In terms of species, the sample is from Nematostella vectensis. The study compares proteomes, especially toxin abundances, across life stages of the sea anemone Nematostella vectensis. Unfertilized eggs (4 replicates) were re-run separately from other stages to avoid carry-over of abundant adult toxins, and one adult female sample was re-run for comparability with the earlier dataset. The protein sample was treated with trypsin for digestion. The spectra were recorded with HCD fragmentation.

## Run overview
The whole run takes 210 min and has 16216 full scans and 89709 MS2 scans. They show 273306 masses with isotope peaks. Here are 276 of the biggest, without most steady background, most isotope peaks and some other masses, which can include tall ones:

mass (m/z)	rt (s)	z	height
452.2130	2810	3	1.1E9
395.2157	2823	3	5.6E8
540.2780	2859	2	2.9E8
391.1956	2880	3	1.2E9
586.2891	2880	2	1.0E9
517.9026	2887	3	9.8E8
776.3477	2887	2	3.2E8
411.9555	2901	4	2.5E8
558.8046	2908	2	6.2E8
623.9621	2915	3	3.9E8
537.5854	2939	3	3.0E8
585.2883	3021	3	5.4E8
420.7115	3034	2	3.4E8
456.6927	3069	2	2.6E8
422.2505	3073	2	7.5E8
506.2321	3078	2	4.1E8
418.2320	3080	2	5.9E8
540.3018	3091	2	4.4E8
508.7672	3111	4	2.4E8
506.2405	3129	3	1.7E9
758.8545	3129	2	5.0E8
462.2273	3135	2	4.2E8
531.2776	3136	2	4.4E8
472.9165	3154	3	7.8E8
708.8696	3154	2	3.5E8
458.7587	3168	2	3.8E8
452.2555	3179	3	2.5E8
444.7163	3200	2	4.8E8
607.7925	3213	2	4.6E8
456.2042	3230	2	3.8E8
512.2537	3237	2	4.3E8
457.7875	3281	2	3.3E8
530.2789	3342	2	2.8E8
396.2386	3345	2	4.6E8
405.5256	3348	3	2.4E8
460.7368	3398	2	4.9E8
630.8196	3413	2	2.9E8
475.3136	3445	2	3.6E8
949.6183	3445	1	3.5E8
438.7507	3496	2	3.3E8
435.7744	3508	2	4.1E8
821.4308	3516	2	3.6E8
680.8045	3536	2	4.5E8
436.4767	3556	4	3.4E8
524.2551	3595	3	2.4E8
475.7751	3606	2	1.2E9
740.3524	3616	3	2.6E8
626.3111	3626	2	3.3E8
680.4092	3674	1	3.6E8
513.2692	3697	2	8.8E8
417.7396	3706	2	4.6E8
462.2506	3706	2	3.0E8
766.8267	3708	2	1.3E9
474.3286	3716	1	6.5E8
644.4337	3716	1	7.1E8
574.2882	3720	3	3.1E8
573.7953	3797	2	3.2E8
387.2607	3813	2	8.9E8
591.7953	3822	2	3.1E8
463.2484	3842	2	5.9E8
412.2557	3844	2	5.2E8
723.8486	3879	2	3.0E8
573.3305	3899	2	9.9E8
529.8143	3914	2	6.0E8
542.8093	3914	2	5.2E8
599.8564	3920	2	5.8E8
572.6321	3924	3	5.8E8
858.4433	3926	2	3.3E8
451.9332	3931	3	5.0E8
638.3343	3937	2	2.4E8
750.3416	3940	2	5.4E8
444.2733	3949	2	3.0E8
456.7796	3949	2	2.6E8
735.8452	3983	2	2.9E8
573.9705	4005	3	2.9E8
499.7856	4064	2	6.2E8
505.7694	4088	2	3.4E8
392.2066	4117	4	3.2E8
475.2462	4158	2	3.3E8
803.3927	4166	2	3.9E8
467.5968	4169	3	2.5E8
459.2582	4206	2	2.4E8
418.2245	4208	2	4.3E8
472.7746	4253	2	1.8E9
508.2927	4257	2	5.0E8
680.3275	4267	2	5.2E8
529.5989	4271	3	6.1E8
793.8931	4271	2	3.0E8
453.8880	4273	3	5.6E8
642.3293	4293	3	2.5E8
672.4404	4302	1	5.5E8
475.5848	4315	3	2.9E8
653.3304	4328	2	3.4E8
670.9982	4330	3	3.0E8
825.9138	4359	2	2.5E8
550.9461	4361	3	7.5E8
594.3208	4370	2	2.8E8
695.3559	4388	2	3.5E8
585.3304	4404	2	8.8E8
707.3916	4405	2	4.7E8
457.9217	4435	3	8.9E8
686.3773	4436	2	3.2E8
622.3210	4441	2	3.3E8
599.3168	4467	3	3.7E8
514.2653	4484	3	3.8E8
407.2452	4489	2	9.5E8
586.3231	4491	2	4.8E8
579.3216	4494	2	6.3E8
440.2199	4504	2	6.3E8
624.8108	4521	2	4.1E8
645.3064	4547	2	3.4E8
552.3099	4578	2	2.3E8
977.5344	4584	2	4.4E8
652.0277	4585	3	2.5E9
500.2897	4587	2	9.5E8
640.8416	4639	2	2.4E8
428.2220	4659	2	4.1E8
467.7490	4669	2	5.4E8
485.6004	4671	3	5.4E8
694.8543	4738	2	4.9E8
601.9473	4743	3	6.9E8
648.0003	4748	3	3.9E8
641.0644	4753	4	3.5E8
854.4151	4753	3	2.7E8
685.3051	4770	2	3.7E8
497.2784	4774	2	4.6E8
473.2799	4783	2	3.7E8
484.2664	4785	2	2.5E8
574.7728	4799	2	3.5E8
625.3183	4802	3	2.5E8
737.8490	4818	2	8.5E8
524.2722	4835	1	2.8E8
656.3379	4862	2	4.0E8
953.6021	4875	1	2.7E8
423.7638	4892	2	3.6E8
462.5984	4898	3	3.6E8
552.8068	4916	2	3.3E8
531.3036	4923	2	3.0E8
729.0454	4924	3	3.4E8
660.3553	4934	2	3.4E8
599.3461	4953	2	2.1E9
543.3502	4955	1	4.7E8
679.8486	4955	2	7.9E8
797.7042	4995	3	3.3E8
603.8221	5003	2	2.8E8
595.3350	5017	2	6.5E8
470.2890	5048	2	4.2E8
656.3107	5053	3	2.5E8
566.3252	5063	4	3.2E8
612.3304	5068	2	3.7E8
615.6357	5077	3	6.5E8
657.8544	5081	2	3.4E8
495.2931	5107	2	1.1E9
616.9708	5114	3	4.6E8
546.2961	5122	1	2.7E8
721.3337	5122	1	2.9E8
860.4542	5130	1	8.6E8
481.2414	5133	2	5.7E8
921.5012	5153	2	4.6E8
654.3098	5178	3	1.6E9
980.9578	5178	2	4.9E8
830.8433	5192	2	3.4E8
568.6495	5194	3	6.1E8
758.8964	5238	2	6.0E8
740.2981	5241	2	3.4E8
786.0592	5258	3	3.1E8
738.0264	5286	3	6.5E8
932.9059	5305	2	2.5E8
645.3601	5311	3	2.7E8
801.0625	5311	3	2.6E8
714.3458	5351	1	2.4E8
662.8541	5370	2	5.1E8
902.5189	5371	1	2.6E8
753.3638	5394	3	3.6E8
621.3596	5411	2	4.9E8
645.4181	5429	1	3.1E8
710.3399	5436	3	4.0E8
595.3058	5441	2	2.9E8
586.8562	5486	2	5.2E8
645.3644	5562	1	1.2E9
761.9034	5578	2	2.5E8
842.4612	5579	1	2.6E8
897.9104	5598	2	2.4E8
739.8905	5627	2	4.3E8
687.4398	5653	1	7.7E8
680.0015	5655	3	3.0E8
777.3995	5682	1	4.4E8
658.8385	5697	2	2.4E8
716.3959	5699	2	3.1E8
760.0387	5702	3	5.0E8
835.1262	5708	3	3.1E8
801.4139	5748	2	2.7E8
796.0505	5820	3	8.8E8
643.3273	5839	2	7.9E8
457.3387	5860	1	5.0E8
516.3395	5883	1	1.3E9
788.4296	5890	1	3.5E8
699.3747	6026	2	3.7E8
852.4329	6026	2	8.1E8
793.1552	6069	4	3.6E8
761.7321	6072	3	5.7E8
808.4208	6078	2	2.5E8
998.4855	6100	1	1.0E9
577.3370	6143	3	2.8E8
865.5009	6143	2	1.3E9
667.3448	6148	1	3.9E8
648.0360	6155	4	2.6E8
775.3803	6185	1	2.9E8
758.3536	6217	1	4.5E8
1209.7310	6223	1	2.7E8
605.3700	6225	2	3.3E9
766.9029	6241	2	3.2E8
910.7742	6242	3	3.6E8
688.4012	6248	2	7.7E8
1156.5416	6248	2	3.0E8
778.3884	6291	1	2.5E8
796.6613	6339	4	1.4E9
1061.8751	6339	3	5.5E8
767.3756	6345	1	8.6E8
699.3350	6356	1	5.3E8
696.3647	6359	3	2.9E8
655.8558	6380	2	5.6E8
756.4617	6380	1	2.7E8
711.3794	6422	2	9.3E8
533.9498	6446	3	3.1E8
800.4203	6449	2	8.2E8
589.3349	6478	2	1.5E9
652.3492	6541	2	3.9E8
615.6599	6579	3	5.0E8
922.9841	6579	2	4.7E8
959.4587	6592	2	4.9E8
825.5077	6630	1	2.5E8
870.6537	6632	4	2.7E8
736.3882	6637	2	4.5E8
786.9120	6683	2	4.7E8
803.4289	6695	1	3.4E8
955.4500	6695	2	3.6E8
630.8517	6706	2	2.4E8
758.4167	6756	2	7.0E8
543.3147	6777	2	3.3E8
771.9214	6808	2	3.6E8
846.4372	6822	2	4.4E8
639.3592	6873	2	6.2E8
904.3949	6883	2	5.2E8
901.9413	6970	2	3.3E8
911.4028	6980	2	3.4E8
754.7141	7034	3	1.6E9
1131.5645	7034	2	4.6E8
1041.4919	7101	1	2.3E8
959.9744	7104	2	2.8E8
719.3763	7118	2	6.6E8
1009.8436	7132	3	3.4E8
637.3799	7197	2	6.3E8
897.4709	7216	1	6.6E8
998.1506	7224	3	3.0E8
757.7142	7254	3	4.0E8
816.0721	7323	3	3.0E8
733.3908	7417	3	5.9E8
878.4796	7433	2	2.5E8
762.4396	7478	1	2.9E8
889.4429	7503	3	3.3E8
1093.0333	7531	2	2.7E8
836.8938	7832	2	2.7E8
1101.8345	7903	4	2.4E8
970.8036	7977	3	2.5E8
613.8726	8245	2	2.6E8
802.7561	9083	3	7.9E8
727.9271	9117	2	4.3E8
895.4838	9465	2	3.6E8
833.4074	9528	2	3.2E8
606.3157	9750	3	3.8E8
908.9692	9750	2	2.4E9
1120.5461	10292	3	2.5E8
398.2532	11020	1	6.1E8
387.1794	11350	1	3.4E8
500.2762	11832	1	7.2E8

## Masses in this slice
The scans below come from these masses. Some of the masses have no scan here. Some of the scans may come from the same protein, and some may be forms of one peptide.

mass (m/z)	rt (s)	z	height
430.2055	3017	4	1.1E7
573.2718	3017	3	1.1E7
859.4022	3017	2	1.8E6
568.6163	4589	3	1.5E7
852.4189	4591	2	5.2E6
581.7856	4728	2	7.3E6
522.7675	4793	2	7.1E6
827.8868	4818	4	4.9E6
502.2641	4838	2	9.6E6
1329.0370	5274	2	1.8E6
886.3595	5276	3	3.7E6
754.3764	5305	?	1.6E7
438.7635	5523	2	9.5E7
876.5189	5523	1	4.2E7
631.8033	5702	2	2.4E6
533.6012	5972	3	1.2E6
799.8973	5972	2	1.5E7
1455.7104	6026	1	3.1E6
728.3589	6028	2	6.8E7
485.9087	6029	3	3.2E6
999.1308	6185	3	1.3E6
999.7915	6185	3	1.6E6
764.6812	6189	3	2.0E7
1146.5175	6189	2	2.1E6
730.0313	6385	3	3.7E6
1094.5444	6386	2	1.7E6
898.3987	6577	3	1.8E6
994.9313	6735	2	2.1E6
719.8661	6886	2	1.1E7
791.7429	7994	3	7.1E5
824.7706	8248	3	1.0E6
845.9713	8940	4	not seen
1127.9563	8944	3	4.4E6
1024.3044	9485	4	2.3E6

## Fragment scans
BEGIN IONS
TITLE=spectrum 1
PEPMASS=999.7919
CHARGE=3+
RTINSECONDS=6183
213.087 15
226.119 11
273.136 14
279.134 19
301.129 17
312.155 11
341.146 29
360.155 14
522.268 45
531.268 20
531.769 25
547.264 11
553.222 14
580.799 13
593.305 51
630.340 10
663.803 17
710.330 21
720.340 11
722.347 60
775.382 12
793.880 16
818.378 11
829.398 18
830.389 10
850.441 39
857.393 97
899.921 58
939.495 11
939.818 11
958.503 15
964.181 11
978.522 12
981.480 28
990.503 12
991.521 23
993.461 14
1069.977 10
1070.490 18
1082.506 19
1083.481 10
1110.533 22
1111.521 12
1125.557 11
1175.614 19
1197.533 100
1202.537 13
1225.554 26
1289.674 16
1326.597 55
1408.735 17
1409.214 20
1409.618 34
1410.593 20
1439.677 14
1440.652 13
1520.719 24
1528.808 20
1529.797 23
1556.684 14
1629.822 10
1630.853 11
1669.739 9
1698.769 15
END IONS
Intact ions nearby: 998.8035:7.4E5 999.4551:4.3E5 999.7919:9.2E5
Best match: FRENYFPQDPDFITDEMKEAPSYR picked at isotope +2
Estimated probability: 99%
From: Uncharacterized protein (NEMVEDRAFT_v1g70038, A7S7J2)
Fragment annotation: b(9) at 1197.533; b(6) at 857.393; y(6) at 722.347; y(15)(2+) at 899.921; y(11) at 1326.597; y(5) at 593.305; y(4) at 522.268; y(7) at 850.441; b(11) at 1409.618; internal PQD at 341.146; y(8) at 981.480; y(10) at 1225.554; y(9) at 1110.533; b(5) at 710.330; b(8) at 1082.506; a(6) at 829.398; y(11)(2+) at 663.803; y(13)(2+) at 793.880; internal DP at 213.087; internal PDF at 360.155; precursor-NH3(3+) at 993.461; y(12) at 1439.677; internal PQDPD at 553.222; b(12) at 1556.684; y(12)(2+) at 720.340; b(4) at 547.264; internal PQ at 226.119; y(18)(2+) at 1069.977

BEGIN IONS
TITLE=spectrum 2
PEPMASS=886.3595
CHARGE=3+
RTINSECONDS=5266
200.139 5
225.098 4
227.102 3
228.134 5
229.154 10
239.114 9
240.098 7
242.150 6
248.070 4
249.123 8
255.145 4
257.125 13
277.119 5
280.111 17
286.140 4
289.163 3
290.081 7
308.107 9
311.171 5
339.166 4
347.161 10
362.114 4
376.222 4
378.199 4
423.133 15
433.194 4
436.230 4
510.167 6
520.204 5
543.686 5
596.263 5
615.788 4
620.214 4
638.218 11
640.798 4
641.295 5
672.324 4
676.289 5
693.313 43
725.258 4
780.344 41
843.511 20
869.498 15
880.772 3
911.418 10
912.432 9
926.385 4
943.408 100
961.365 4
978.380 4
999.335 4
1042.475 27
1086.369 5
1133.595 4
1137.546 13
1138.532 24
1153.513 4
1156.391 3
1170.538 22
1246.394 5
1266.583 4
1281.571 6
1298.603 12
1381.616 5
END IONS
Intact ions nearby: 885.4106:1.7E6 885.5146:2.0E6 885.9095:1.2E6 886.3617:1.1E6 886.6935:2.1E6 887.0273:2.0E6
Best match: C(cam)FDSQSC(cam)NSC(cam)IQQVYSPC(cam)FNR
Estimated probability: 99%
From: Protein Aeq5-like1 (v1g237880, A7RFL3)
Fragment annotation: y(7) at 943.408; y(5) at 693.313; y(6) at 780.344; y(8) at 1042.475; y(9) at 1170.538; a(2) at 280.111; b(3) at 423.133; internal QQ at 257.125; y(10) at 1298.603; b(5) at 638.218; y(5)(2+) at 347.161; b(2) at 308.107; y(10)-NH3 at 1281.571; internal IQ at 242.150; b(4) at 510.167; b(10) at 1246.394; y(10)-NH3(2+) at 641.295; internal QV at 228.134; internal QV-CO at 200.139; b(9) at 1086.369; y(4) at 596.263; y(5)-NH3 at 676.289; y(10)-H2O(2+) at 640.798; y(3) at 436.230; b(6) at 725.258; internal SC(cam) at 248.070; y(7)-NH3 at 926.385; y(9)-NH3 at 1153.513; internal SC(cam)N at 362.114; b(5)-H2O at 620.214; b(8) at 999.335; y(2) at 289.163

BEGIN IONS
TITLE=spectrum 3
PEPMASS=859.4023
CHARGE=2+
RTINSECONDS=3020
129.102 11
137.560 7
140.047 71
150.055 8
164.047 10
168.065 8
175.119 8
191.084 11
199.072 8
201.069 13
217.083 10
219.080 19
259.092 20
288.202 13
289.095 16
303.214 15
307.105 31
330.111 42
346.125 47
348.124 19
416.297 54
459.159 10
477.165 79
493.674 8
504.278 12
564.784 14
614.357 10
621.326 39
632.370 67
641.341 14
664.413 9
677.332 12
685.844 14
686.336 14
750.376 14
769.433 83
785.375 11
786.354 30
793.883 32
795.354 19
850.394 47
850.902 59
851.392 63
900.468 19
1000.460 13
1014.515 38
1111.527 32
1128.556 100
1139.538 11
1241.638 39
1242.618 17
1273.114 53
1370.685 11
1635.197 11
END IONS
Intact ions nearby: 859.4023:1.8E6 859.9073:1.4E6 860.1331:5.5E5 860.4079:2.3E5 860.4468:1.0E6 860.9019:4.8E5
Best match: MSEEINNMHSELRK
Estimated probability: 99%
From: Uncharacterized protein (NEMVEDRAFT_v1g70038, A7S7J2)
Fragment annotation: y(9) at 1128.556; y(6) at 769.433; b(4) at 477.165; y(5) at 632.370; precursor-H2O(2+) M+1 at 850.902; y(3) at 416.297; internal SEE at 346.125; precursor-H2O(2+) at 850.394; b(3)-H2O at 330.111; y(10) at 1241.638; y(10)(2+) at 621.326; y(8) at 1014.515; y(13)(2+) at 793.883; y(9)-NH3 at 1111.527; b(13)(2+) at 786.354; internal EE at 259.092; y(7) at 900.468; b(2) at 219.080; b(3) at 348.124; y(2) at 303.214; y(9)(2+) at 564.784; y(11)(2+) at 685.844; y(12)(2+) at 750.376; b(2)-H2O at 201.069; y(11)-NH3(2+) at 677.332; a(2) at 191.084; y(1)-H2O at 129.102; y(13)-NH3(2+) at 785.375; y(11) at 1370.685; y(5)-H2O at 614.357; b(4)-H2O at 459.159; internal SE at 217.083; internal SE-H2O at 199.072

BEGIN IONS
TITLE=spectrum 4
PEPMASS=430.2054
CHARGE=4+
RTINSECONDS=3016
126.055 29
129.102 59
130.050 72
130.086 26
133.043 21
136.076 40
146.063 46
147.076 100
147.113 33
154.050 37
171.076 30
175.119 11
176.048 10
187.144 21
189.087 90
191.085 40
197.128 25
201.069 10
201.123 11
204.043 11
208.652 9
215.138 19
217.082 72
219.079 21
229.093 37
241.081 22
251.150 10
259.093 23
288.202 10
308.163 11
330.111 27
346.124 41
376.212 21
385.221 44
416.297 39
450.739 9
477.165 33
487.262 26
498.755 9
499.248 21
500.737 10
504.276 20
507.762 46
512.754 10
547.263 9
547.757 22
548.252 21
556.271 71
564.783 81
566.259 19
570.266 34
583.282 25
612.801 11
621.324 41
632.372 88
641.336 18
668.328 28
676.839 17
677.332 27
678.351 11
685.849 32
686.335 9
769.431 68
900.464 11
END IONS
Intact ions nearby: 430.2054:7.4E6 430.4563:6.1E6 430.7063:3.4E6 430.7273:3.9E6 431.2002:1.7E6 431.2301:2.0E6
Same neutral mass as scan 3, at another charge and at about the same time. The peaks in common include that scan's b(4), y(3), y(5), y(6), y(7), y(9)(2+), y(10)(2+) and y(11)(2+).
Best match: MSEEINNMHSELRK
Estimated probability: 99%
From: Uncharacterized protein (NEMVEDRAFT_v1g70038, A7S7J2)
Fragment annotation: internal SE-CO at 189.087; y(5) at 632.372; y(9)(2+) at 564.783; internal SE at 217.082; y(9)-NH3(2+) at 556.271; y(6) at 769.431; y(1)-H2O at 129.102; y(8)(2+) at 507.762; y(6)(2+) at 385.221; internal SEE at 346.124; y(10)(2+) at 621.324; a(2) at 191.085; y(3) at 416.297; internal NN at 229.093; y(1) at 147.113; b(4) at 477.165; y(11)(2+) at 685.849; y(11)-NH3(2+) at 677.332; b(3)-H2O at 330.111; y(1)-NH3 at 130.086; internal EE at 259.093; internal EE-H2O at 241.081; b(2) at 219.079; y(6)-H2O(2+) at 376.212; y(8)-NH3(2+) at 499.248; y(11)-H2O(2+) at 676.839; y(7) at 900.464; b(2)-H2O at 201.069; y(7)(2+) at 450.739; y(3)(2+) at 208.652; y(8)-H2O(2+) at 498.755

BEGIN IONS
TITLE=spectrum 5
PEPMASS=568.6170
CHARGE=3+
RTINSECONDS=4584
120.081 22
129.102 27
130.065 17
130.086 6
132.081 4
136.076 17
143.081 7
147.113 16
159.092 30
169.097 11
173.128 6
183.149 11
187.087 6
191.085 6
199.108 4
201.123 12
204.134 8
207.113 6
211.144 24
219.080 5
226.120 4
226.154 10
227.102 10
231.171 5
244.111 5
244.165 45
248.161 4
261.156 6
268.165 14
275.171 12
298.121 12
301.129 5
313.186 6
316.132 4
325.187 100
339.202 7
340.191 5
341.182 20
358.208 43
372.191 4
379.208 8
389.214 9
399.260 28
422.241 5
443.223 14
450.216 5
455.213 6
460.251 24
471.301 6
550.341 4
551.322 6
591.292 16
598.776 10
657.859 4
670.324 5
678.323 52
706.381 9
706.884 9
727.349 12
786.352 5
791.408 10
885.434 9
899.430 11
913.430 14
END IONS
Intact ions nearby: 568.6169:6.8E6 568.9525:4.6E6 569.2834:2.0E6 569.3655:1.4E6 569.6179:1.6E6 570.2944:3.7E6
Best match: LQHYGAGWLSMANAGK
Estimated probability: 99%
From: Peptidyl-prolyl cis-trans isomerase (NEMVEDRAFT_v1g191841, A7SNV5)
Fragment annotation: y(7) at 678.323; W immonium at 159.092; y(1)-H2O at 129.102; y(5) at 460.251; Y immonium at 136.076; y(1) at 147.113; y(6) at 591.292; b(8) at 913.430; y(5)-NH3 at 443.223; y(3) at 275.171; b(7) at 727.349; y(8) at 791.408; y(4) at 389.214; a(8) at 885.434; y(2) at 204.134; b(3) at 379.208; y(1)-NH3 at 130.086; b(6) at 670.324; y(4)-NH3 at 372.191

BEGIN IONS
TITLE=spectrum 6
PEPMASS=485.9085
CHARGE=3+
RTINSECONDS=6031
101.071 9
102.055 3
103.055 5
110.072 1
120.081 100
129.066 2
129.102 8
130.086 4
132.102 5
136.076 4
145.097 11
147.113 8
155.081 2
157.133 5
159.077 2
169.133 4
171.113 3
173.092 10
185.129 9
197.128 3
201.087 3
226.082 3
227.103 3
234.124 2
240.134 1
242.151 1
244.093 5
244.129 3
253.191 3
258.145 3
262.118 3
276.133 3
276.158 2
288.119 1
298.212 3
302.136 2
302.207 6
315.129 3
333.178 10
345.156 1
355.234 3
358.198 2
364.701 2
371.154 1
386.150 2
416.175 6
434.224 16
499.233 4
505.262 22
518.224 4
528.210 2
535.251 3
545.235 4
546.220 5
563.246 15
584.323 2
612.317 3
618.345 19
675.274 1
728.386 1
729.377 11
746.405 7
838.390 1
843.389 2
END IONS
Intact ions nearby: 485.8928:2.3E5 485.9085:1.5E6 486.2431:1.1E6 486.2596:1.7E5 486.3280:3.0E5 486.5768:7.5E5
Best match: TAENFFQLATGEK
Estimated probability: 99%
From: Peptidyl-prolyl cis-trans isomerase (NEMVEDRAFT_v1g191841, A7SNV5)
Fragment annotation: F immonium at 120.081; y(5) at 505.262; y(6) at 618.345; y(4) at 434.224; b(5) at 563.246; a(2) at 145.097; y(7)-NH3 at 729.377; y(3) at 333.178; b(2) at 173.092; internal LA at 185.129; Q immonium at 101.071; y(1)-H2O at 129.102; y(1) at 147.113; y(7) at 746.405; b(4) at 416.175; b(5)-NH3 at 546.220; internal EN at 244.093; internal LA-CO at 157.133; y(1)-NH3 at 130.086; b(5)-H2O at 545.235; y(2)-H2O at 258.145; a(5) at 535.251; internal AEN at 315.129; E immonium at 102.055; y(5)-H2O(2+) at 244.129; internal AE at 201.087; internal FQ at 276.133; internal NF at 262.118; internal EN-H2O at 226.082; b(3) at 302.136; internal NF-CO at 234.124; internal TG at 159.077; b(2)-H2O at 155.081; y(7)-H2O(2+) at 364.701; y(2) at 276.158; internal QL at 242.151; internal TGE at 288.119; y(7)-H2O at 728.386

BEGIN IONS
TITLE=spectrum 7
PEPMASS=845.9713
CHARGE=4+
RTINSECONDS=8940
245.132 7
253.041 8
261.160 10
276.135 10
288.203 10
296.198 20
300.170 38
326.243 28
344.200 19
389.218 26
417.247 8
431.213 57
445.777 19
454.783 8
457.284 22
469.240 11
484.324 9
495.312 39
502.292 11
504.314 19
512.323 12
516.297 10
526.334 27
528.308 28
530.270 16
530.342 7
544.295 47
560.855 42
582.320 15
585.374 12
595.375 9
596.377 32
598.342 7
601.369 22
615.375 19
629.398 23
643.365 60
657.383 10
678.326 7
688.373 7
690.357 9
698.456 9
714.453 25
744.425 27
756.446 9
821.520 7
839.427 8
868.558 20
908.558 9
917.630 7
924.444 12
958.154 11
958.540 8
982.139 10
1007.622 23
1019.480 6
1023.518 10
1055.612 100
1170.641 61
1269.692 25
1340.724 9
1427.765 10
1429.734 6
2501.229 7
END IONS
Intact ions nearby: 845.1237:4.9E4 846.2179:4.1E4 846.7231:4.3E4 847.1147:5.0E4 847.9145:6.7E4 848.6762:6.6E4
Best match: LANKVPVVSVIAIMGTTEESAVDPLTDVIELR picked at isotope +1
Estimated probability: 99%
From: Uncharacterized protein (NEMVEDRAFT_v1g70038, A7S7J2)
Fragment annotation: y(9) at 1055.612; y(10) at 1170.641; b(11)(2+) at 560.855; b(10)-H2O(2+) at 495.312; b(12)(2+) at 596.377; y(9)(2+) at 528.308; b(5) at 526.334; y(6) at 744.425; y(11) at 1269.692; b(10) at 1007.622; y(5) at 629.398; internal VPV at 296.198; b(9)-H2O(2+) at 445.777; b(10)(2+) at 504.314; y(4)-H2O at 512.323; y(13) at 1427.765; y(2) at 288.203; y(12) at 1340.724; b(9) at 908.558; b(9)(2+) at 454.783; y(8) at 958.540; y(3) at 417.247; internal IM at 245.132; b(8) at 821.520

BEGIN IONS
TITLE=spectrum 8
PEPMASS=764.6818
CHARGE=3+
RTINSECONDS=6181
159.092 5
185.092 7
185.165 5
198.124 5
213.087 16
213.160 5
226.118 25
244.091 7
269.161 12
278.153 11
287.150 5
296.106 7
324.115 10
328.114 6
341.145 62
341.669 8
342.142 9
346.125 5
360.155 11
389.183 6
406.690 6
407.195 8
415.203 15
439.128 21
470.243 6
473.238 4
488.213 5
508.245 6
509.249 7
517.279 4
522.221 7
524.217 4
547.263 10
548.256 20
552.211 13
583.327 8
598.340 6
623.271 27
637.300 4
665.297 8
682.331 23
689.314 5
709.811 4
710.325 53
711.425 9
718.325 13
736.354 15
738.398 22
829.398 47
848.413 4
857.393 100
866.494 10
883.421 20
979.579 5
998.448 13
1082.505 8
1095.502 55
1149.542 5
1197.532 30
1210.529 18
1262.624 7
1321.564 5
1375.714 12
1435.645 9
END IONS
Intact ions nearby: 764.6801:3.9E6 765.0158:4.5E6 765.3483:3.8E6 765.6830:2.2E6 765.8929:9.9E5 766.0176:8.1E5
Best match: FRENYFPQDPDFITDEMK
Estimated probability: 99%
From: Uncharacterized protein (NEMVEDRAFT_v1g70038, A7S7J2)
Fragment annotation: b(6) at 857.393; internal PQD at 341.145; y(9) at 1095.502; b(5) at 710.325; a(6) at 829.398; b(9) at 1197.532; y(5) at 623.271; internal PQ at 226.118; a(5) at 682.331; y(7) at 883.421; y(9)(2+) at 548.256; y(10) at 1210.529; internal DP at 213.087; y(6) at 736.354; y(8) at 998.448; y(12)(2+) at 718.325; y(2) at 278.153; internal PDF at 360.155; b(4) at 547.263; y(12) at 1435.645; y(3) at 407.195; b(8) at 1082.505; internal DP-CO at 185.092; internal EN at 244.091; y(4) at 522.221; y(3)-H2O at 389.183; internal DPD at 328.114; internal FPQD at 488.213; internal TDE at 346.125; internal PDFITD at 689.314; y(11)-NH3 at 1321.564; b(2)-NH3 at 287.150; internal PQ-CO at 198.124; y(12)-NH3(2+) at 709.811; internal PDFI at 473.238

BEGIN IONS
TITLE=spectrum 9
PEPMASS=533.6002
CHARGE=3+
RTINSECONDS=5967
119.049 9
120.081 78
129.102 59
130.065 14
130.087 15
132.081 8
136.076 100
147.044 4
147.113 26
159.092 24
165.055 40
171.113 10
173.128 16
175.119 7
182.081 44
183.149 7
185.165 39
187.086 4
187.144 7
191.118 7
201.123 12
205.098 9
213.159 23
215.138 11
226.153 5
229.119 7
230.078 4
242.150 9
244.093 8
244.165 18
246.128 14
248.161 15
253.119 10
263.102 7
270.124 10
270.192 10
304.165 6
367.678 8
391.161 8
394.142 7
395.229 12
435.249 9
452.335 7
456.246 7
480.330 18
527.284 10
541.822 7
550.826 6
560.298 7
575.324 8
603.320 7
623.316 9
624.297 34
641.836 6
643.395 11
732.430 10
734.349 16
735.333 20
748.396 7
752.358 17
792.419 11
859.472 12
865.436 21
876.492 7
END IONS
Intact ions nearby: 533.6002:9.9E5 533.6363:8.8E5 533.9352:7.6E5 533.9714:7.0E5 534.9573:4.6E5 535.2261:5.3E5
Best match: VIQDFMIQGGDFTK
Estimated probability: 99%
From: Peptidyl-prolyl cis-trans isomerase (NEMVEDRAFT_v1g191841, A7SNV5)
Fragment annotation: F immonium at 120.081; y(1)-H2O at 129.102; a(2) at 185.165; y(6) at 624.297; y(1) at 147.113; b(2) at 213.159; y(8) at 865.436; y(7)-NH3 at 735.333; y(7) at 752.358; b(6) at 734.349; y(1)-NH3 at 130.087; y(2) at 248.161; y(3) at 395.229; internal QDF at 391.161; y(7)-H2O(2+) at 367.678; b(5) at 603.320; b(4) at 456.246; internal DFM at 394.142; internal GGD at 230.078

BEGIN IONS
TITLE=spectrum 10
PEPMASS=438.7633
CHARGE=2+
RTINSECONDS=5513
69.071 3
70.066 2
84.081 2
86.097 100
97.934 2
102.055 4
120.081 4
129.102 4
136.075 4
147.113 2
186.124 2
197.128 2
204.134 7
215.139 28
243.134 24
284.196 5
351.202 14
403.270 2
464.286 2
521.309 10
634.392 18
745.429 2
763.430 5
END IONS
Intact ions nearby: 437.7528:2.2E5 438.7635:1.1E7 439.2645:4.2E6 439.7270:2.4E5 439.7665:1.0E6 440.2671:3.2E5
Best match: IEIGLFGK
Estimated probability: 99%
From: Peptidyl-prolyl cis-trans isomerase (NEMVEDRAFT_v1g191841, A7SNV5)
Fragment annotation: L/I immonium at 86.097; a(2) at 215.139; b(2) at 243.134; y(6) at 634.392; y(3) at 351.202; y(5) at 521.309; y(2) at 204.134; y(7) at 763.430; internal IGL at 284.196; F immonium at 120.081; y(1)-H2O at 129.102; E immonium at 102.055; K-NH3 immonium at 84.081; y(4) at 464.286; y(2)-H2O at 186.124; y(1) at 147.113; y(7)-H2O at 745.429

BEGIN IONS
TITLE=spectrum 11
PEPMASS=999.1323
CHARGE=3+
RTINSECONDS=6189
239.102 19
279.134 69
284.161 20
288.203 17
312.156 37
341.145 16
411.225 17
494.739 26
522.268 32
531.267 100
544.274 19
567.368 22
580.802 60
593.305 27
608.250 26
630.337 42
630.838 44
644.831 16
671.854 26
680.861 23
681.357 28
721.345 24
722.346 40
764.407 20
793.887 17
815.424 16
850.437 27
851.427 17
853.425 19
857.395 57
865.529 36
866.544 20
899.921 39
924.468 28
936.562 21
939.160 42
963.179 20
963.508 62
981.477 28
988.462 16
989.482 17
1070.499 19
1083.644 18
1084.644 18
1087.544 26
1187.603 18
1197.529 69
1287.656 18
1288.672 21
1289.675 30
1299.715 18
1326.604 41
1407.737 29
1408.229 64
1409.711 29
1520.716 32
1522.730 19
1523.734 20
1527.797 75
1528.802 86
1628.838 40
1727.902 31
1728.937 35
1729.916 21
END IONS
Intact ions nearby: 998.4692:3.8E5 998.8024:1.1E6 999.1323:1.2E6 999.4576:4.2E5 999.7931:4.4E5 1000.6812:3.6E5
Compared with scan 8, the neutral mass is about 703.35 Da heavier. Shared peaks include scan 8's b(6) and b(9). Moved by the same mass, divided by the ion's charge: scan 8's y(5) to 1326.604 (y(11) here), y(9)(2+) to 899.921 (y(15)(2+) here).
Best match: FRENYFPQDPDFITDEMKEAPSYR
Estimated probability: 90%
From: Uncharacterized protein (NEMVEDRAFT_v1g70038, A7S7J2)
Fragment annotation: b(9) at 1197.529; b(6) at 857.395; y(11) at 1326.604; y(6) at 722.346; y(15)(2+) at 899.921; y(4) at 522.268; y(8) at 981.477; y(7) at 850.437; y(5) at 593.305; y(13)(2+) at 793.887

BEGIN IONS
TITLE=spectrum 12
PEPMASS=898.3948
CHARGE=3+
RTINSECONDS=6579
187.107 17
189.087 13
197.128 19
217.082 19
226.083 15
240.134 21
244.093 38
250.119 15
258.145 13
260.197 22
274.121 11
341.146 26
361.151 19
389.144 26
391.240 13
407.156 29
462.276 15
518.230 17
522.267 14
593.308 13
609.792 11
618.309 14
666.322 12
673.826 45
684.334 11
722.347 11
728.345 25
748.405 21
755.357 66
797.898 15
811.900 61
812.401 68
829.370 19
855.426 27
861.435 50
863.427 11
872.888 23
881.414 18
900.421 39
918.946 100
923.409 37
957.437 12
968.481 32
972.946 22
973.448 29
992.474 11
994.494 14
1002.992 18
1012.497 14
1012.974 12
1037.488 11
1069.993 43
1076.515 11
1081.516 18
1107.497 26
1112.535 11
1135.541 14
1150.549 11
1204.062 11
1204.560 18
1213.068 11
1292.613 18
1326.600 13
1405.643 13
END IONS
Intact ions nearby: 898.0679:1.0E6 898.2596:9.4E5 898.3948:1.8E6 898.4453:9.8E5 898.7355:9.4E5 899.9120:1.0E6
Best match: ENYFPQDPDFITDEMKEAPSYR picked at isotope +1
Estimated probability: 85%
Other candidates: ENYFPQ(deam)DPDFITDEMKEAPSYR (5%)
From: Uncharacterized protein (NEMVEDRAFT_v1g70038, A7S7J2)
Fragment annotation for the leading candidate: y(18)(2+) at 1069.993; b(2) at 244.093; b(3) at 407.156; b(3)-H2O at 389.144; b(2)-H2O at 226.083; y(4) at 522.267; y(5) at 593.308; y(11) at 1326.600; y(16)(2+) at 957.437; y(6) at 722.347

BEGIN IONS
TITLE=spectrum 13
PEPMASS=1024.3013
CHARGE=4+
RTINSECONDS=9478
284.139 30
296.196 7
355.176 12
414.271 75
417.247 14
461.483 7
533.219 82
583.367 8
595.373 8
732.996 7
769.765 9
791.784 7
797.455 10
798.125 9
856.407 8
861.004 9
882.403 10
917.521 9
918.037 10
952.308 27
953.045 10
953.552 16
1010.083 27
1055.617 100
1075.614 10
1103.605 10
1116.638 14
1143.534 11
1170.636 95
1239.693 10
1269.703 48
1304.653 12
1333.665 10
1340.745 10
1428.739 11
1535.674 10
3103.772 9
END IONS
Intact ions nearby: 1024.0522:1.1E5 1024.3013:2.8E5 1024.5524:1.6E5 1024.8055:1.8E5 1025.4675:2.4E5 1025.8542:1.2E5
Best match: no reliable match

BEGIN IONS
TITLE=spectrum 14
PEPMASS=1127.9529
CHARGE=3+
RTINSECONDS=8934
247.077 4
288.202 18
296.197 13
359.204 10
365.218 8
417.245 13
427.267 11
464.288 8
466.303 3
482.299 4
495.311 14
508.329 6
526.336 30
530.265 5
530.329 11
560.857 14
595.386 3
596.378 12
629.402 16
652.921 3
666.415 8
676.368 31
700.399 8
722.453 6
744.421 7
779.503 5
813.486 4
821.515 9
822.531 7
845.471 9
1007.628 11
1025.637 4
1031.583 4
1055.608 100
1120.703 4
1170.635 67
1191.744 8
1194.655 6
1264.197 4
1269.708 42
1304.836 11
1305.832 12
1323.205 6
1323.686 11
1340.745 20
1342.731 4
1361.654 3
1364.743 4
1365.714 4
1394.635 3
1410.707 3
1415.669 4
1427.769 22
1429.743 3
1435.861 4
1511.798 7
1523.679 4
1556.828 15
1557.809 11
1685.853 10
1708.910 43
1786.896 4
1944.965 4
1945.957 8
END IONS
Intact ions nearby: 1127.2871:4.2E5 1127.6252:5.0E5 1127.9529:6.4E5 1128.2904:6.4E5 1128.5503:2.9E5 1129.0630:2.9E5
Best match: LANKVPVVSVIAIMGTTEESAVDPLTDVIELR picked at isotope +2
Estimated probability: 99%
From: Uncharacterized protein (NEMVEDRAFT_v1g70038, A7S7J2)
Fragment annotation: y(9) at 1055.608; y(10) at 1170.635; y(11) at 1269.708; b(5) at 526.336; y(13) at 1427.769; y(12) at 1340.745; y(2) at 288.202; y(5) at 629.402; y(14) at 1556.828; b(11)(2+) at 560.857; b(10)-H2O(2+) at 495.311; internal VPV at 296.197; y(3) at 417.245; b(12)(2+) at 596.378; b(13) M+1 at 1305.832; b(4) at 427.267; y(4) at 530.329; b(10) at 1007.628; b(13) at 1304.836; y(15) at 1685.853; b(8) at 821.515; y(7) at 845.471; y(18) M+1 at 1945.957; b(12) at 1191.744; y(6) at 744.421; b(7) at 722.453; b(5)-H2O at 508.329; b(11) at 1120.703; b(14) at 1435.861; y(18) at 1944.965; y(16) at 1786.896; internal PVVSV at 482.299; b(13)(2+) at 652.921

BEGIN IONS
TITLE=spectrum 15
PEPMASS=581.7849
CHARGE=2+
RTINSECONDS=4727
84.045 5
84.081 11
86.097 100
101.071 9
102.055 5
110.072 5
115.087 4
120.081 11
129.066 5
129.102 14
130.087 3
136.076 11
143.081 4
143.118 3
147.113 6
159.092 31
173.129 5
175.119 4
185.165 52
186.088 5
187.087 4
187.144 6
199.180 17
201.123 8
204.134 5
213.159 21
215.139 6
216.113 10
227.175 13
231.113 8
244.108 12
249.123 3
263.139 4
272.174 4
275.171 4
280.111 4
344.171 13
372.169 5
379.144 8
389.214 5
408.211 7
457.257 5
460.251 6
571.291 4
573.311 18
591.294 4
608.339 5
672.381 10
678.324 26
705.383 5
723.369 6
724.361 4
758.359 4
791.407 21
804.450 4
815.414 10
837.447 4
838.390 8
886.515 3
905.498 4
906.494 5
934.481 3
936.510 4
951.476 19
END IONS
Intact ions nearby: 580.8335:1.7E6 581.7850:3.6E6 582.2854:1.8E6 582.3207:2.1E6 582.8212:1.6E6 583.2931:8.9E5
Compared with scan 5, this peptide measures about 541.27 Da lighter. The peaks in common include that scan's y(1), y(2), y(3), y(4), y(5), y(6), y(7) and y(8).
Best match: GAGWLSMANAGK
Estimated probability: 99%
From: Peptidyl-prolyl cis-trans isomerase (NEMVEDRAFT_v1g191841, A7SNV5)
Fragment annotation: L/I immonium at 86.097; W immonium at 159.092; y(7) at 678.324; y(8) at 791.407; y(1)-H2O at 129.102; a(4) at 344.171; K-NH3 immonium at 84.081; a(2) at 101.071; y(1) at 147.113; y(5) at 460.251; b(4) at 372.169; b(2) at 129.066; y(2) at 204.134; y(4) at 389.214; b(3) at 186.088; y(3) at 275.171; y(6) at 591.294; y(1)-NH3 at 130.087

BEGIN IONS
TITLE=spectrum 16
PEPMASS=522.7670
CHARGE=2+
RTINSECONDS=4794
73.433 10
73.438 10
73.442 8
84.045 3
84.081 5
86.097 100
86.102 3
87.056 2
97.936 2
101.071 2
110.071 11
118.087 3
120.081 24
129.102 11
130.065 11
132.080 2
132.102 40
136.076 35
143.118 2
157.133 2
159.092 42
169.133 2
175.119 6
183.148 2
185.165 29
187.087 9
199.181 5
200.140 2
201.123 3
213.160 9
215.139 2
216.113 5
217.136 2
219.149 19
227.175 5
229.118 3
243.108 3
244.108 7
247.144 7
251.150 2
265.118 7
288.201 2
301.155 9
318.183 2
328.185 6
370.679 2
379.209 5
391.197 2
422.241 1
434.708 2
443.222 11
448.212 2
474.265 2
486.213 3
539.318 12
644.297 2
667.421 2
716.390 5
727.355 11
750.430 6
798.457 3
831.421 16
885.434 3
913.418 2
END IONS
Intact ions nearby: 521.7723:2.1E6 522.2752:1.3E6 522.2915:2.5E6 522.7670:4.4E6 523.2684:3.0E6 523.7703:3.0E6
Best match: no peptide assigned

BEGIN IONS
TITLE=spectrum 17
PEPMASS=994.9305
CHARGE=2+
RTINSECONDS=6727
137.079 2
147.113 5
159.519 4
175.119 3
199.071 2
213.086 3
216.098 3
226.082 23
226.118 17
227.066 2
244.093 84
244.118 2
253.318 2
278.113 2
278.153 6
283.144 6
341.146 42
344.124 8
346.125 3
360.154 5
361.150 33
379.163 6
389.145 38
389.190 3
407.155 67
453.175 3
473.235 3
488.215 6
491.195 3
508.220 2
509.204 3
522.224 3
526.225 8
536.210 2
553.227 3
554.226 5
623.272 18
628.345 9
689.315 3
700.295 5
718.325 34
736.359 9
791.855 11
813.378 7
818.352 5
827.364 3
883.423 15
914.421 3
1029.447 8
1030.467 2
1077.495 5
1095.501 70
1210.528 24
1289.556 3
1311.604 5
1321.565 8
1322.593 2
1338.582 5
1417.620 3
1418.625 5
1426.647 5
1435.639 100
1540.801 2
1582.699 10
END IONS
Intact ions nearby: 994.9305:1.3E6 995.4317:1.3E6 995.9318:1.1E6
Relative to scan 8, the neutral mass is about 303.18 Da lighter. The peaks in common include that scan's y(4), y(5), y(6), y(7), y(9), y(10), y(12) and y(12)(2+). Shifted by that mass: scan 8's b(4) to 244.093 (b(2) here), b(5) to 407.155 (b(3) here), b(6) to 554.226 (b(4) here).
Best match: ENYFPQDPDFITDEMK
Estimated probability: 99%
From: Uncharacterized protein (NEMVEDRAFT_v1g70038, A7S7J2)
Fragment annotation: y(12) at 1435.639; b(2) at 244.093; y(9) at 1095.501; b(3) at 407.155; internal PQD at 341.146; b(3)-H2O at 389.145; y(12)(2+) at 718.325; y(10) at 1210.528; b(2)-H2O at 226.082; y(5) at 623.272; internal PQ at 226.118; y(7) at 883.423; y(13)(2+) at 791.855; y(6) at 736.359; y(11)-NH3 at 1321.565; a(4) at 526.225; a(3) at 379.163; internal FPQD at 488.215; y(2) at 278.153; b(4) at 554.226; y(12)-NH3 at 1418.625; internal PQDPDF at 700.295; y(9)-H2O at 1077.495; internal PDF at 360.154; y(1) at 147.113; y(11) at 1338.582; internal PDFITD at 689.315; a(2) at 216.098; y(12)-H2O at 1417.620; y(4) at 522.224; internal PQDPD at 553.227; y(3)-H2O at 389.190; internal TDE at 346.125; internal DP at 213.086; b(2)-NH3 at 227.066; b(4)-H2O at 536.210; internal NY at 278.113

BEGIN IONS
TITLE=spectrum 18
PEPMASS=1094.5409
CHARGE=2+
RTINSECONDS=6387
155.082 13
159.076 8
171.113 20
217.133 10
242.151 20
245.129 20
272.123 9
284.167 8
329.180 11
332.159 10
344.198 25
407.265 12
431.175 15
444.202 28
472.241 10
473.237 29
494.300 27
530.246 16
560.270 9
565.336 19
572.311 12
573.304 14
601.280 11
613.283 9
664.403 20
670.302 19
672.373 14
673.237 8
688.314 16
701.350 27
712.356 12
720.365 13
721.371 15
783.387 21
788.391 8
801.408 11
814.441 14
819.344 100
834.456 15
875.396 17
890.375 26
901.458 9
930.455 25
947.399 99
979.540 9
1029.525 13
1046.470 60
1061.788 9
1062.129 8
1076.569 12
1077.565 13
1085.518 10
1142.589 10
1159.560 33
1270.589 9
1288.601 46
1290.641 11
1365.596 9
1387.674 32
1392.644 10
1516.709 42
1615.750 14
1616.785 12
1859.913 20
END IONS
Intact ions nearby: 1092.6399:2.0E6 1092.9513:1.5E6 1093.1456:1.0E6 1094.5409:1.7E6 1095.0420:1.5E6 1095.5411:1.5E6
Best match: GIASPFVEVEIVGAPYDC(cam)HK
Estimated probability: 99%
From: Phosphoinositide phospholipase C (NEMVEDRAFT_v1g124290, A7SMY6)
Fragment annotation: y(6) at 819.344; y(8) at 947.399; y(9) at 1046.470; y(11) at 1288.601; y(13) at 1516.709; y(10) at 1159.560; y(12) at 1387.674; internal PFVE at 473.237; y(3) at 444.202; internal PFVEVE at 701.350; y(7) at 890.375; y(16)(2+) at 930.455; internal PFV at 344.198; b(3) at 242.151; b(2) at 171.113; y(16) at 1859.913; internal PF at 245.129; y(14) at 1615.750; b(7) at 672.373; b(6) at 573.304; b(10) at 1029.525; internal PFVEV at 572.311; b(4) at 329.180; b(8) at 801.408; precursor-H2O(2+) at 1085.518; b(11) at 1142.589; internal PF-CO at 217.133; internal SPF at 332.159; y(11)-H2O at 1270.589; y(2) at 284.167; internal PYDC(cam)H at 673.237; internal AS at 159.076

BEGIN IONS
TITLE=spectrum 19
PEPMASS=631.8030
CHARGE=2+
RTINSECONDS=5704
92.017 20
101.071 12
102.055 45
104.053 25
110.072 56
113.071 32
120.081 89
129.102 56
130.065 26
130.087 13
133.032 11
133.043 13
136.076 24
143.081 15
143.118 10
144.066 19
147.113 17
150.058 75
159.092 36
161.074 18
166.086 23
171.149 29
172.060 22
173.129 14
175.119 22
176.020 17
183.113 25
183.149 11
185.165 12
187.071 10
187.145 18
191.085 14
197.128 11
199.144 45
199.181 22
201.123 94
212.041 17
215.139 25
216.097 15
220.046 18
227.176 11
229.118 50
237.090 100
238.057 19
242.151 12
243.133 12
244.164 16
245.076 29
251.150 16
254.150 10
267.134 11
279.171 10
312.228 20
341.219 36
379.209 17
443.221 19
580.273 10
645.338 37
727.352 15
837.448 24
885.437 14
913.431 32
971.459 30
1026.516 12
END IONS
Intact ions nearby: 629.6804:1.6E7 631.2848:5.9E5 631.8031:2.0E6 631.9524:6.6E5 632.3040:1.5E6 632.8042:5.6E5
Compared with scan 5, this peptide measures about 441.24 Da lighter. Recurring here: that scan's b(3), b(7) and b(8). Shifted by that mass: scan 5's y(6) to 150.058 (y(1) here), y(7) to 237.090 (y(2) here).
Best match: LQHYGAGWLSM
Estimated probability: 99%
From: Peptidyl-prolyl cis-trans isomerase (NEMVEDRAFT_v1g191841, A7SNV5)
Fragment annotation: y(2) at 237.090; y(1) at 150.058; H immonium at 110.072; W immonium at 159.092; b(8) at 913.431; M immonium at 104.053; Y immonium at 136.076; b(3) at 379.209; b(7) at 727.352; a(8) at 885.437; b(9) at 1026.516; b(2) at 242.151; Q immonium at 101.071

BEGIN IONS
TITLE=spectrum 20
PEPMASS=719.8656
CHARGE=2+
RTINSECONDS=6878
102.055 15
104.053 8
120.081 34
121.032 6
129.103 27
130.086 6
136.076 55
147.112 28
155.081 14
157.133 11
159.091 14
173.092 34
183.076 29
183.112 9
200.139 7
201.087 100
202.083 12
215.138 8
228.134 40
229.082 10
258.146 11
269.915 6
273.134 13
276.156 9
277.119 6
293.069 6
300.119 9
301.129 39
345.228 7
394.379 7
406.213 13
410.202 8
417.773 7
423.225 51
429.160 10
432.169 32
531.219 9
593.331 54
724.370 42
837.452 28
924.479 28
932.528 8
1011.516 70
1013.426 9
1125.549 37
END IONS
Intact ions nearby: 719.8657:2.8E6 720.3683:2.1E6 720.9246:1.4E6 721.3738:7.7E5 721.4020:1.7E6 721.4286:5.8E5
Best match: EALNSSLMGIFEK
Estimated probability: 99%
From: Rab GDP dissociation inhibitor (NEMVEDRAFT_v1g194646, A7SXV1)
Fragment annotation: b(2) at 201.087; y(9) at 1011.516; y(5) at 593.331; y(3) at 423.225; y(6) at 724.370; internal LN at 228.134; y(10) at 1125.549; a(2) at 173.092; F immonium at 120.081; b(2)-H2O at 183.076; y(1) at 147.112; y(8) at 924.479; y(7) at 837.452; y(1)-H2O at 129.103; a(1) at 102.055; internal NS at 202.083; y(2)-H2O at 258.146; y(2) at 276.156; M immonium at 104.053; b(4)-H2O at 410.202; internal LN-CO at 200.139; internal FE at 277.119; y(1)-NH3 at 130.086

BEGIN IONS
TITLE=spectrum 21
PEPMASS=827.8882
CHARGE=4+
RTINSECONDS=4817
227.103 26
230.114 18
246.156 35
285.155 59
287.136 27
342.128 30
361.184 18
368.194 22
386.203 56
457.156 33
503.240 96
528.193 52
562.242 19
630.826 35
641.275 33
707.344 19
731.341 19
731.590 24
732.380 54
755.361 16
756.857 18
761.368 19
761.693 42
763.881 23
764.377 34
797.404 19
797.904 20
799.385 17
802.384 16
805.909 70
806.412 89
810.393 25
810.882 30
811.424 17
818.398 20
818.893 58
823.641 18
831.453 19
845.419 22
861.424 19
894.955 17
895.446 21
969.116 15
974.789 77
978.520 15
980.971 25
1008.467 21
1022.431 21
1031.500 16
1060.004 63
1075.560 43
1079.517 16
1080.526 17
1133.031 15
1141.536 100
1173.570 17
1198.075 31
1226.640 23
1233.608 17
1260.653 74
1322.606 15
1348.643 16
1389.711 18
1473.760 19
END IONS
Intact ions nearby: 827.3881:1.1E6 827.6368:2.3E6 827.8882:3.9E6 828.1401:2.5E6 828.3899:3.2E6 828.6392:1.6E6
Best match: VGQTPEDDAIYGTGDVYHEPNAFVTKPAC(cam)R picked at isotope +1
Estimated probability: 99%
From: Phosphoinositide phospholipase C (NEMVEDRAFT_v1g124290, A7SMY6)
Fragment annotation: y(20)(2+) at 1141.536; y(4) at 503.240; y(26)(3+) at 974.789; y(11) at 1260.653; y(19)(2+) at 1060.004; b(3) at 285.155; b(4) at 386.203; y(6) at 732.380; internal PEDDA at 528.193; y(11)(2+) at 630.826; y(13)(2+) M+1 at 764.377; internal PEDDAI at 641.275; internal PEDD at 457.156; y(21)(2+) at 1198.075; internal PED at 342.128; internal GQT at 287.136; internal PE at 227.103; y(17)(2+) at 980.971; y(13)(2+) at 763.881; b(4)-H2O at 368.194; y(14)(2+) at 845.419; y(27)(3+) at 1008.467; y(7) at 831.453; y(20)(3+) at 761.368; internal QT at 230.114; y(12) at 1389.711; y(15)(2+) at 894.955; y(22)(2+) at 1233.608; y(18)(2+) at 1031.500; y(24)(2+) at 1348.643; y(13)-NH3(2+) at 755.361; y(8) at 978.520; y(20)-NH3(2+) at 1133.031

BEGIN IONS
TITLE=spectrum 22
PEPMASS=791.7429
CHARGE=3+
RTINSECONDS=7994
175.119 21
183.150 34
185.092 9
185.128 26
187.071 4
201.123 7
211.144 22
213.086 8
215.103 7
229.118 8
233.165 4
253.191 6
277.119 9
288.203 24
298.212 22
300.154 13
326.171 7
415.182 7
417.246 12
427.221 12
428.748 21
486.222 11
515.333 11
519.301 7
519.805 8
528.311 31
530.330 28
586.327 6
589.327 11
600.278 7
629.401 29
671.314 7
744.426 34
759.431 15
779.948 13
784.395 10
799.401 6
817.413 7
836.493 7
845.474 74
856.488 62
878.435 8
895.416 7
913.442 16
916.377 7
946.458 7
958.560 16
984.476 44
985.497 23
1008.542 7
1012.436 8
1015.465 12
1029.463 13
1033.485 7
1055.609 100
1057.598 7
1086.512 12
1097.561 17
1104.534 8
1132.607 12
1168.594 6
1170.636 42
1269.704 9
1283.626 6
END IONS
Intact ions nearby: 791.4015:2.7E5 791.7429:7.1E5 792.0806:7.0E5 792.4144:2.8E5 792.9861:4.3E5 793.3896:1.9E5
Best match: IAIMGTTEESAVDPLTDVIELR
Estimated probability: 99%
From: Uncharacterized protein (NEMVEDRAFT_v1g70038, A7S7J2)
Fragment annotation: y(9) at 1055.609; y(7) at 845.474; y(10) at 1170.636; internal PL-CO at 183.150; y(6) at 744.426; y(9)(2+) at 528.311; y(5) at 629.401; y(4) at 530.330; b(2) at 185.128; y(2) at 288.203; b(3) at 298.212; internal PL at 211.144; y(1) at 175.119; y(8) at 958.560; b(11)-H2O at 1086.512; y(3) at 417.246; internal DPLT at 427.221; y(11) at 1269.704; internal DP-CO at 185.092; y(9)-H2O(2+) M+1 at 519.805; b(11) at 1104.534; internal DP at 213.086; b(9) at 946.458; y(9)-H2O(2+) at 519.301; internal VD at 215.103; internal DPL at 326.171; b(8) at 817.413; b(10) at 1033.485; b(8)-H2O at 799.401

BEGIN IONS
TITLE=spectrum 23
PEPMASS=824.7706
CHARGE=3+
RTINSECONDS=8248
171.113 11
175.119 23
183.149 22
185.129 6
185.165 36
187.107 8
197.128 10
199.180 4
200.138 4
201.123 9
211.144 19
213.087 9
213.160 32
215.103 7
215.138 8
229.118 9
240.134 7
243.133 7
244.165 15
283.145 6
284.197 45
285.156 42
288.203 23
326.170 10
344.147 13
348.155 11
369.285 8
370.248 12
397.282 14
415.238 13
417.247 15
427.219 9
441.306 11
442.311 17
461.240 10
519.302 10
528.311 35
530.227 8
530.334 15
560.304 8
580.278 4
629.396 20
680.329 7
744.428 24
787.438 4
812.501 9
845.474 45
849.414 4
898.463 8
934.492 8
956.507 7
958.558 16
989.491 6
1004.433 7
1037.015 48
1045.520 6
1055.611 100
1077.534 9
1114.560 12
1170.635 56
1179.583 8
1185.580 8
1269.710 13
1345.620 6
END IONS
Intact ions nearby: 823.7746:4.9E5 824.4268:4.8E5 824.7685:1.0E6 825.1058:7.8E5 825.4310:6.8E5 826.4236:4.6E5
Against scan 22, this peptide measures about 99.08 Da heavier. Shared peaks include scan 22's y(4), y(5), y(6), y(7), y(8), y(9), y(10) and y(11). Moved by the same mass: scan 22's b(9) to 1045.520 (b(10) here).
Best match: VIAIMGTTEESAVDPLTDVIELR
Estimated probability: 99%
From: Uncharacterized protein (NEMVEDRAFT_v1g70038, A7S7J2)
Fragment annotation: y(9) at 1055.611; y(10) at 1170.635; y(7) at 845.474; b(3) at 284.197; a(2) at 185.165; b(2) at 213.160; y(6) at 744.428; y(2) at 288.203; y(1) at 175.119; internal PL-CO at 183.149; y(5) at 629.396; internal PL at 211.144; y(8) at 958.558; y(4) at 530.334; y(3) at 417.247; b(4) at 397.282; y(11) at 1269.710; internal AV at 171.113; internal LT-H2O at 197.128; y(9)-H2O(2+) at 519.302; internal DPL at 326.170; internal DPLT at 427.219; internal DP at 213.087; internal VD-CO at 187.107; internal LT at 215.138; b(9)-H2O at 898.463; b(12)-H2O at 1185.580; a(4) at 369.285; internal IE at 243.133; internal VD at 215.103; internal IA at 185.129; b(10) at 1045.520; b(8) at 787.438

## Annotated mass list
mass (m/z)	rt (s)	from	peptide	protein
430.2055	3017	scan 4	MSEEINNMHSELRK	Uncharacterized protein (A7S7J2)
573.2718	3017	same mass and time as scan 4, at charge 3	MSEEINNMHSELRK	Uncharacterized protein (A7S7J2)
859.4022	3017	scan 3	MSEEINNMHSELRK	Uncharacterized protein (A7S7J2)
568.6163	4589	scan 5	LQHYGAGWLSMANAGK	Peptidyl-prolyl cis-trans isomerase (A7SNV5)
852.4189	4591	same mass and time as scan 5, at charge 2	LQHYGAGWLSMANAGK	Peptidyl-prolyl cis-trans isomerase (A7SNV5)
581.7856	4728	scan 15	GAGWLSMANAGK	Peptidyl-prolyl cis-trans isomerase (A7SNV5)
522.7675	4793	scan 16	unassigned	-
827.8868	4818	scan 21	VGQTPEDDAIYGTGDVYHEPNAFVTKPAC(cam)R picked at isotope +1	Phosphoinositide phospholipase C (A7SMY6)
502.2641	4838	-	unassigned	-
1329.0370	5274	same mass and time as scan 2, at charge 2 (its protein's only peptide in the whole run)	C(cam)FDSQSC(cam)NSC(cam)IQQVYSPC(cam)FNR	v1g237880 (rests on one peptide)
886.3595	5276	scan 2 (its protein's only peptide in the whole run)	C(cam)FDSQSC(cam)NSC(cam)IQQVYSPC(cam)FNR	v1g237880 (rests on one peptide)
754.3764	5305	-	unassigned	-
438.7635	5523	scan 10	IEIGLFGK	Peptidyl-prolyl cis-trans isomerase (A7SNV5)
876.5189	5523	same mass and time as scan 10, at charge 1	IEIGLFGK	Peptidyl-prolyl cis-trans isomerase (A7SNV5)
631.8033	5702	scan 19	LQHYGAGWLSM	Peptidyl-prolyl cis-trans isomerase (A7SNV5)
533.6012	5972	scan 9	VIQDFMIQGGDFTK	Peptidyl-prolyl cis-trans isomerase (A7SNV5)
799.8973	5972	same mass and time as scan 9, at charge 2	VIQDFMIQGGDFTK	Peptidyl-prolyl cis-trans isomerase (A7SNV5)
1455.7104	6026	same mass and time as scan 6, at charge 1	TAENFFQLATGEK	Peptidyl-prolyl cis-trans isomerase (A7SNV5)
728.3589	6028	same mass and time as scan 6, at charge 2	TAENFFQLATGEK	Peptidyl-prolyl cis-trans isomerase (A7SNV5)
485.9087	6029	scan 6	TAENFFQLATGEK	Peptidyl-prolyl cis-trans isomerase (A7SNV5)
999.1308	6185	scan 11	FRENYFPQDPDFITDEMKEAPSYR	Uncharacterized protein (A7S7J2)
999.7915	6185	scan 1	FRENYFPQDPDFITDEMKEAPSYR picked at isotope +2	Uncharacterized protein (A7S7J2)
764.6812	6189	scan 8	FRENYFPQDPDFITDEMK	Uncharacterized protein (A7S7J2)
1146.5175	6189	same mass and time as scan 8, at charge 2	FRENYFPQDPDFITDEMK	Uncharacterized protein (A7S7J2)
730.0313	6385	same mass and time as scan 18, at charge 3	GIASPFVEVEIVGAPYDC(cam)HK	Phosphoinositide phospholipase C (A7SMY6)
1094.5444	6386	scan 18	GIASPFVEVEIVGAPYDC(cam)HK	Phosphoinositide phospholipase C (A7SMY6)
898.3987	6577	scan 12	ENYFPQDPDFITDEMKEAPSYR picked at isotope +1	Uncharacterized protein (A7S7J2)
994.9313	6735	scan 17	ENYFPQDPDFITDEMK	Uncharacterized protein (A7S7J2)
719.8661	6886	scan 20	EALNSSLMGIFEK	Rab GDP dissociation inhibitor (A7SXV1)
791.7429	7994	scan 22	IAIMGTTEESAVDPLTDVIELR	Uncharacterized protein (A7S7J2)
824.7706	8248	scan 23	VIAIMGTTEESAVDPLTDVIELR	Uncharacterized protein (A7S7J2)
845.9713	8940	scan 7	LANKVPVVSVIAIMGTTEESAVDPLTDVIELR picked at isotope +1	Uncharacterized protein (A7S7J2)
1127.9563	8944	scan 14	LANKVPVVSVIAIMGTTEESAVDPLTDVIELR picked at isotope +2	Uncharacterized protein (A7S7J2)
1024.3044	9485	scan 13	unassigned	-

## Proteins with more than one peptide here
- Scans 1, 3, 4, 7, 8, 11, 12, 14, 17, 22 and 23: 8 peptides of Uncharacterized protein (NEMVEDRAFT_v1g70038, A7S7J2). These scans cover residues 28-51, 57-70 and 326-357 of its 586 residues.
- Scans 5, 6, 9, 10, 15 and 19: 6 peptides of Peptidyl-prolyl cis-trans isomerase (NEMVEDRAFT_v1g191841, A7SNV5). These scans cover residues 43-50, 55-67, 79-92 and 113-128 of its 203 residues.
- Scans 18 and 21: 2 peptides of Phosphoinositide phospholipase C (NEMVEDRAFT_v1g124290, A7SMY6). These scans cover residues 217-246 and 550-569 of its 659 residues.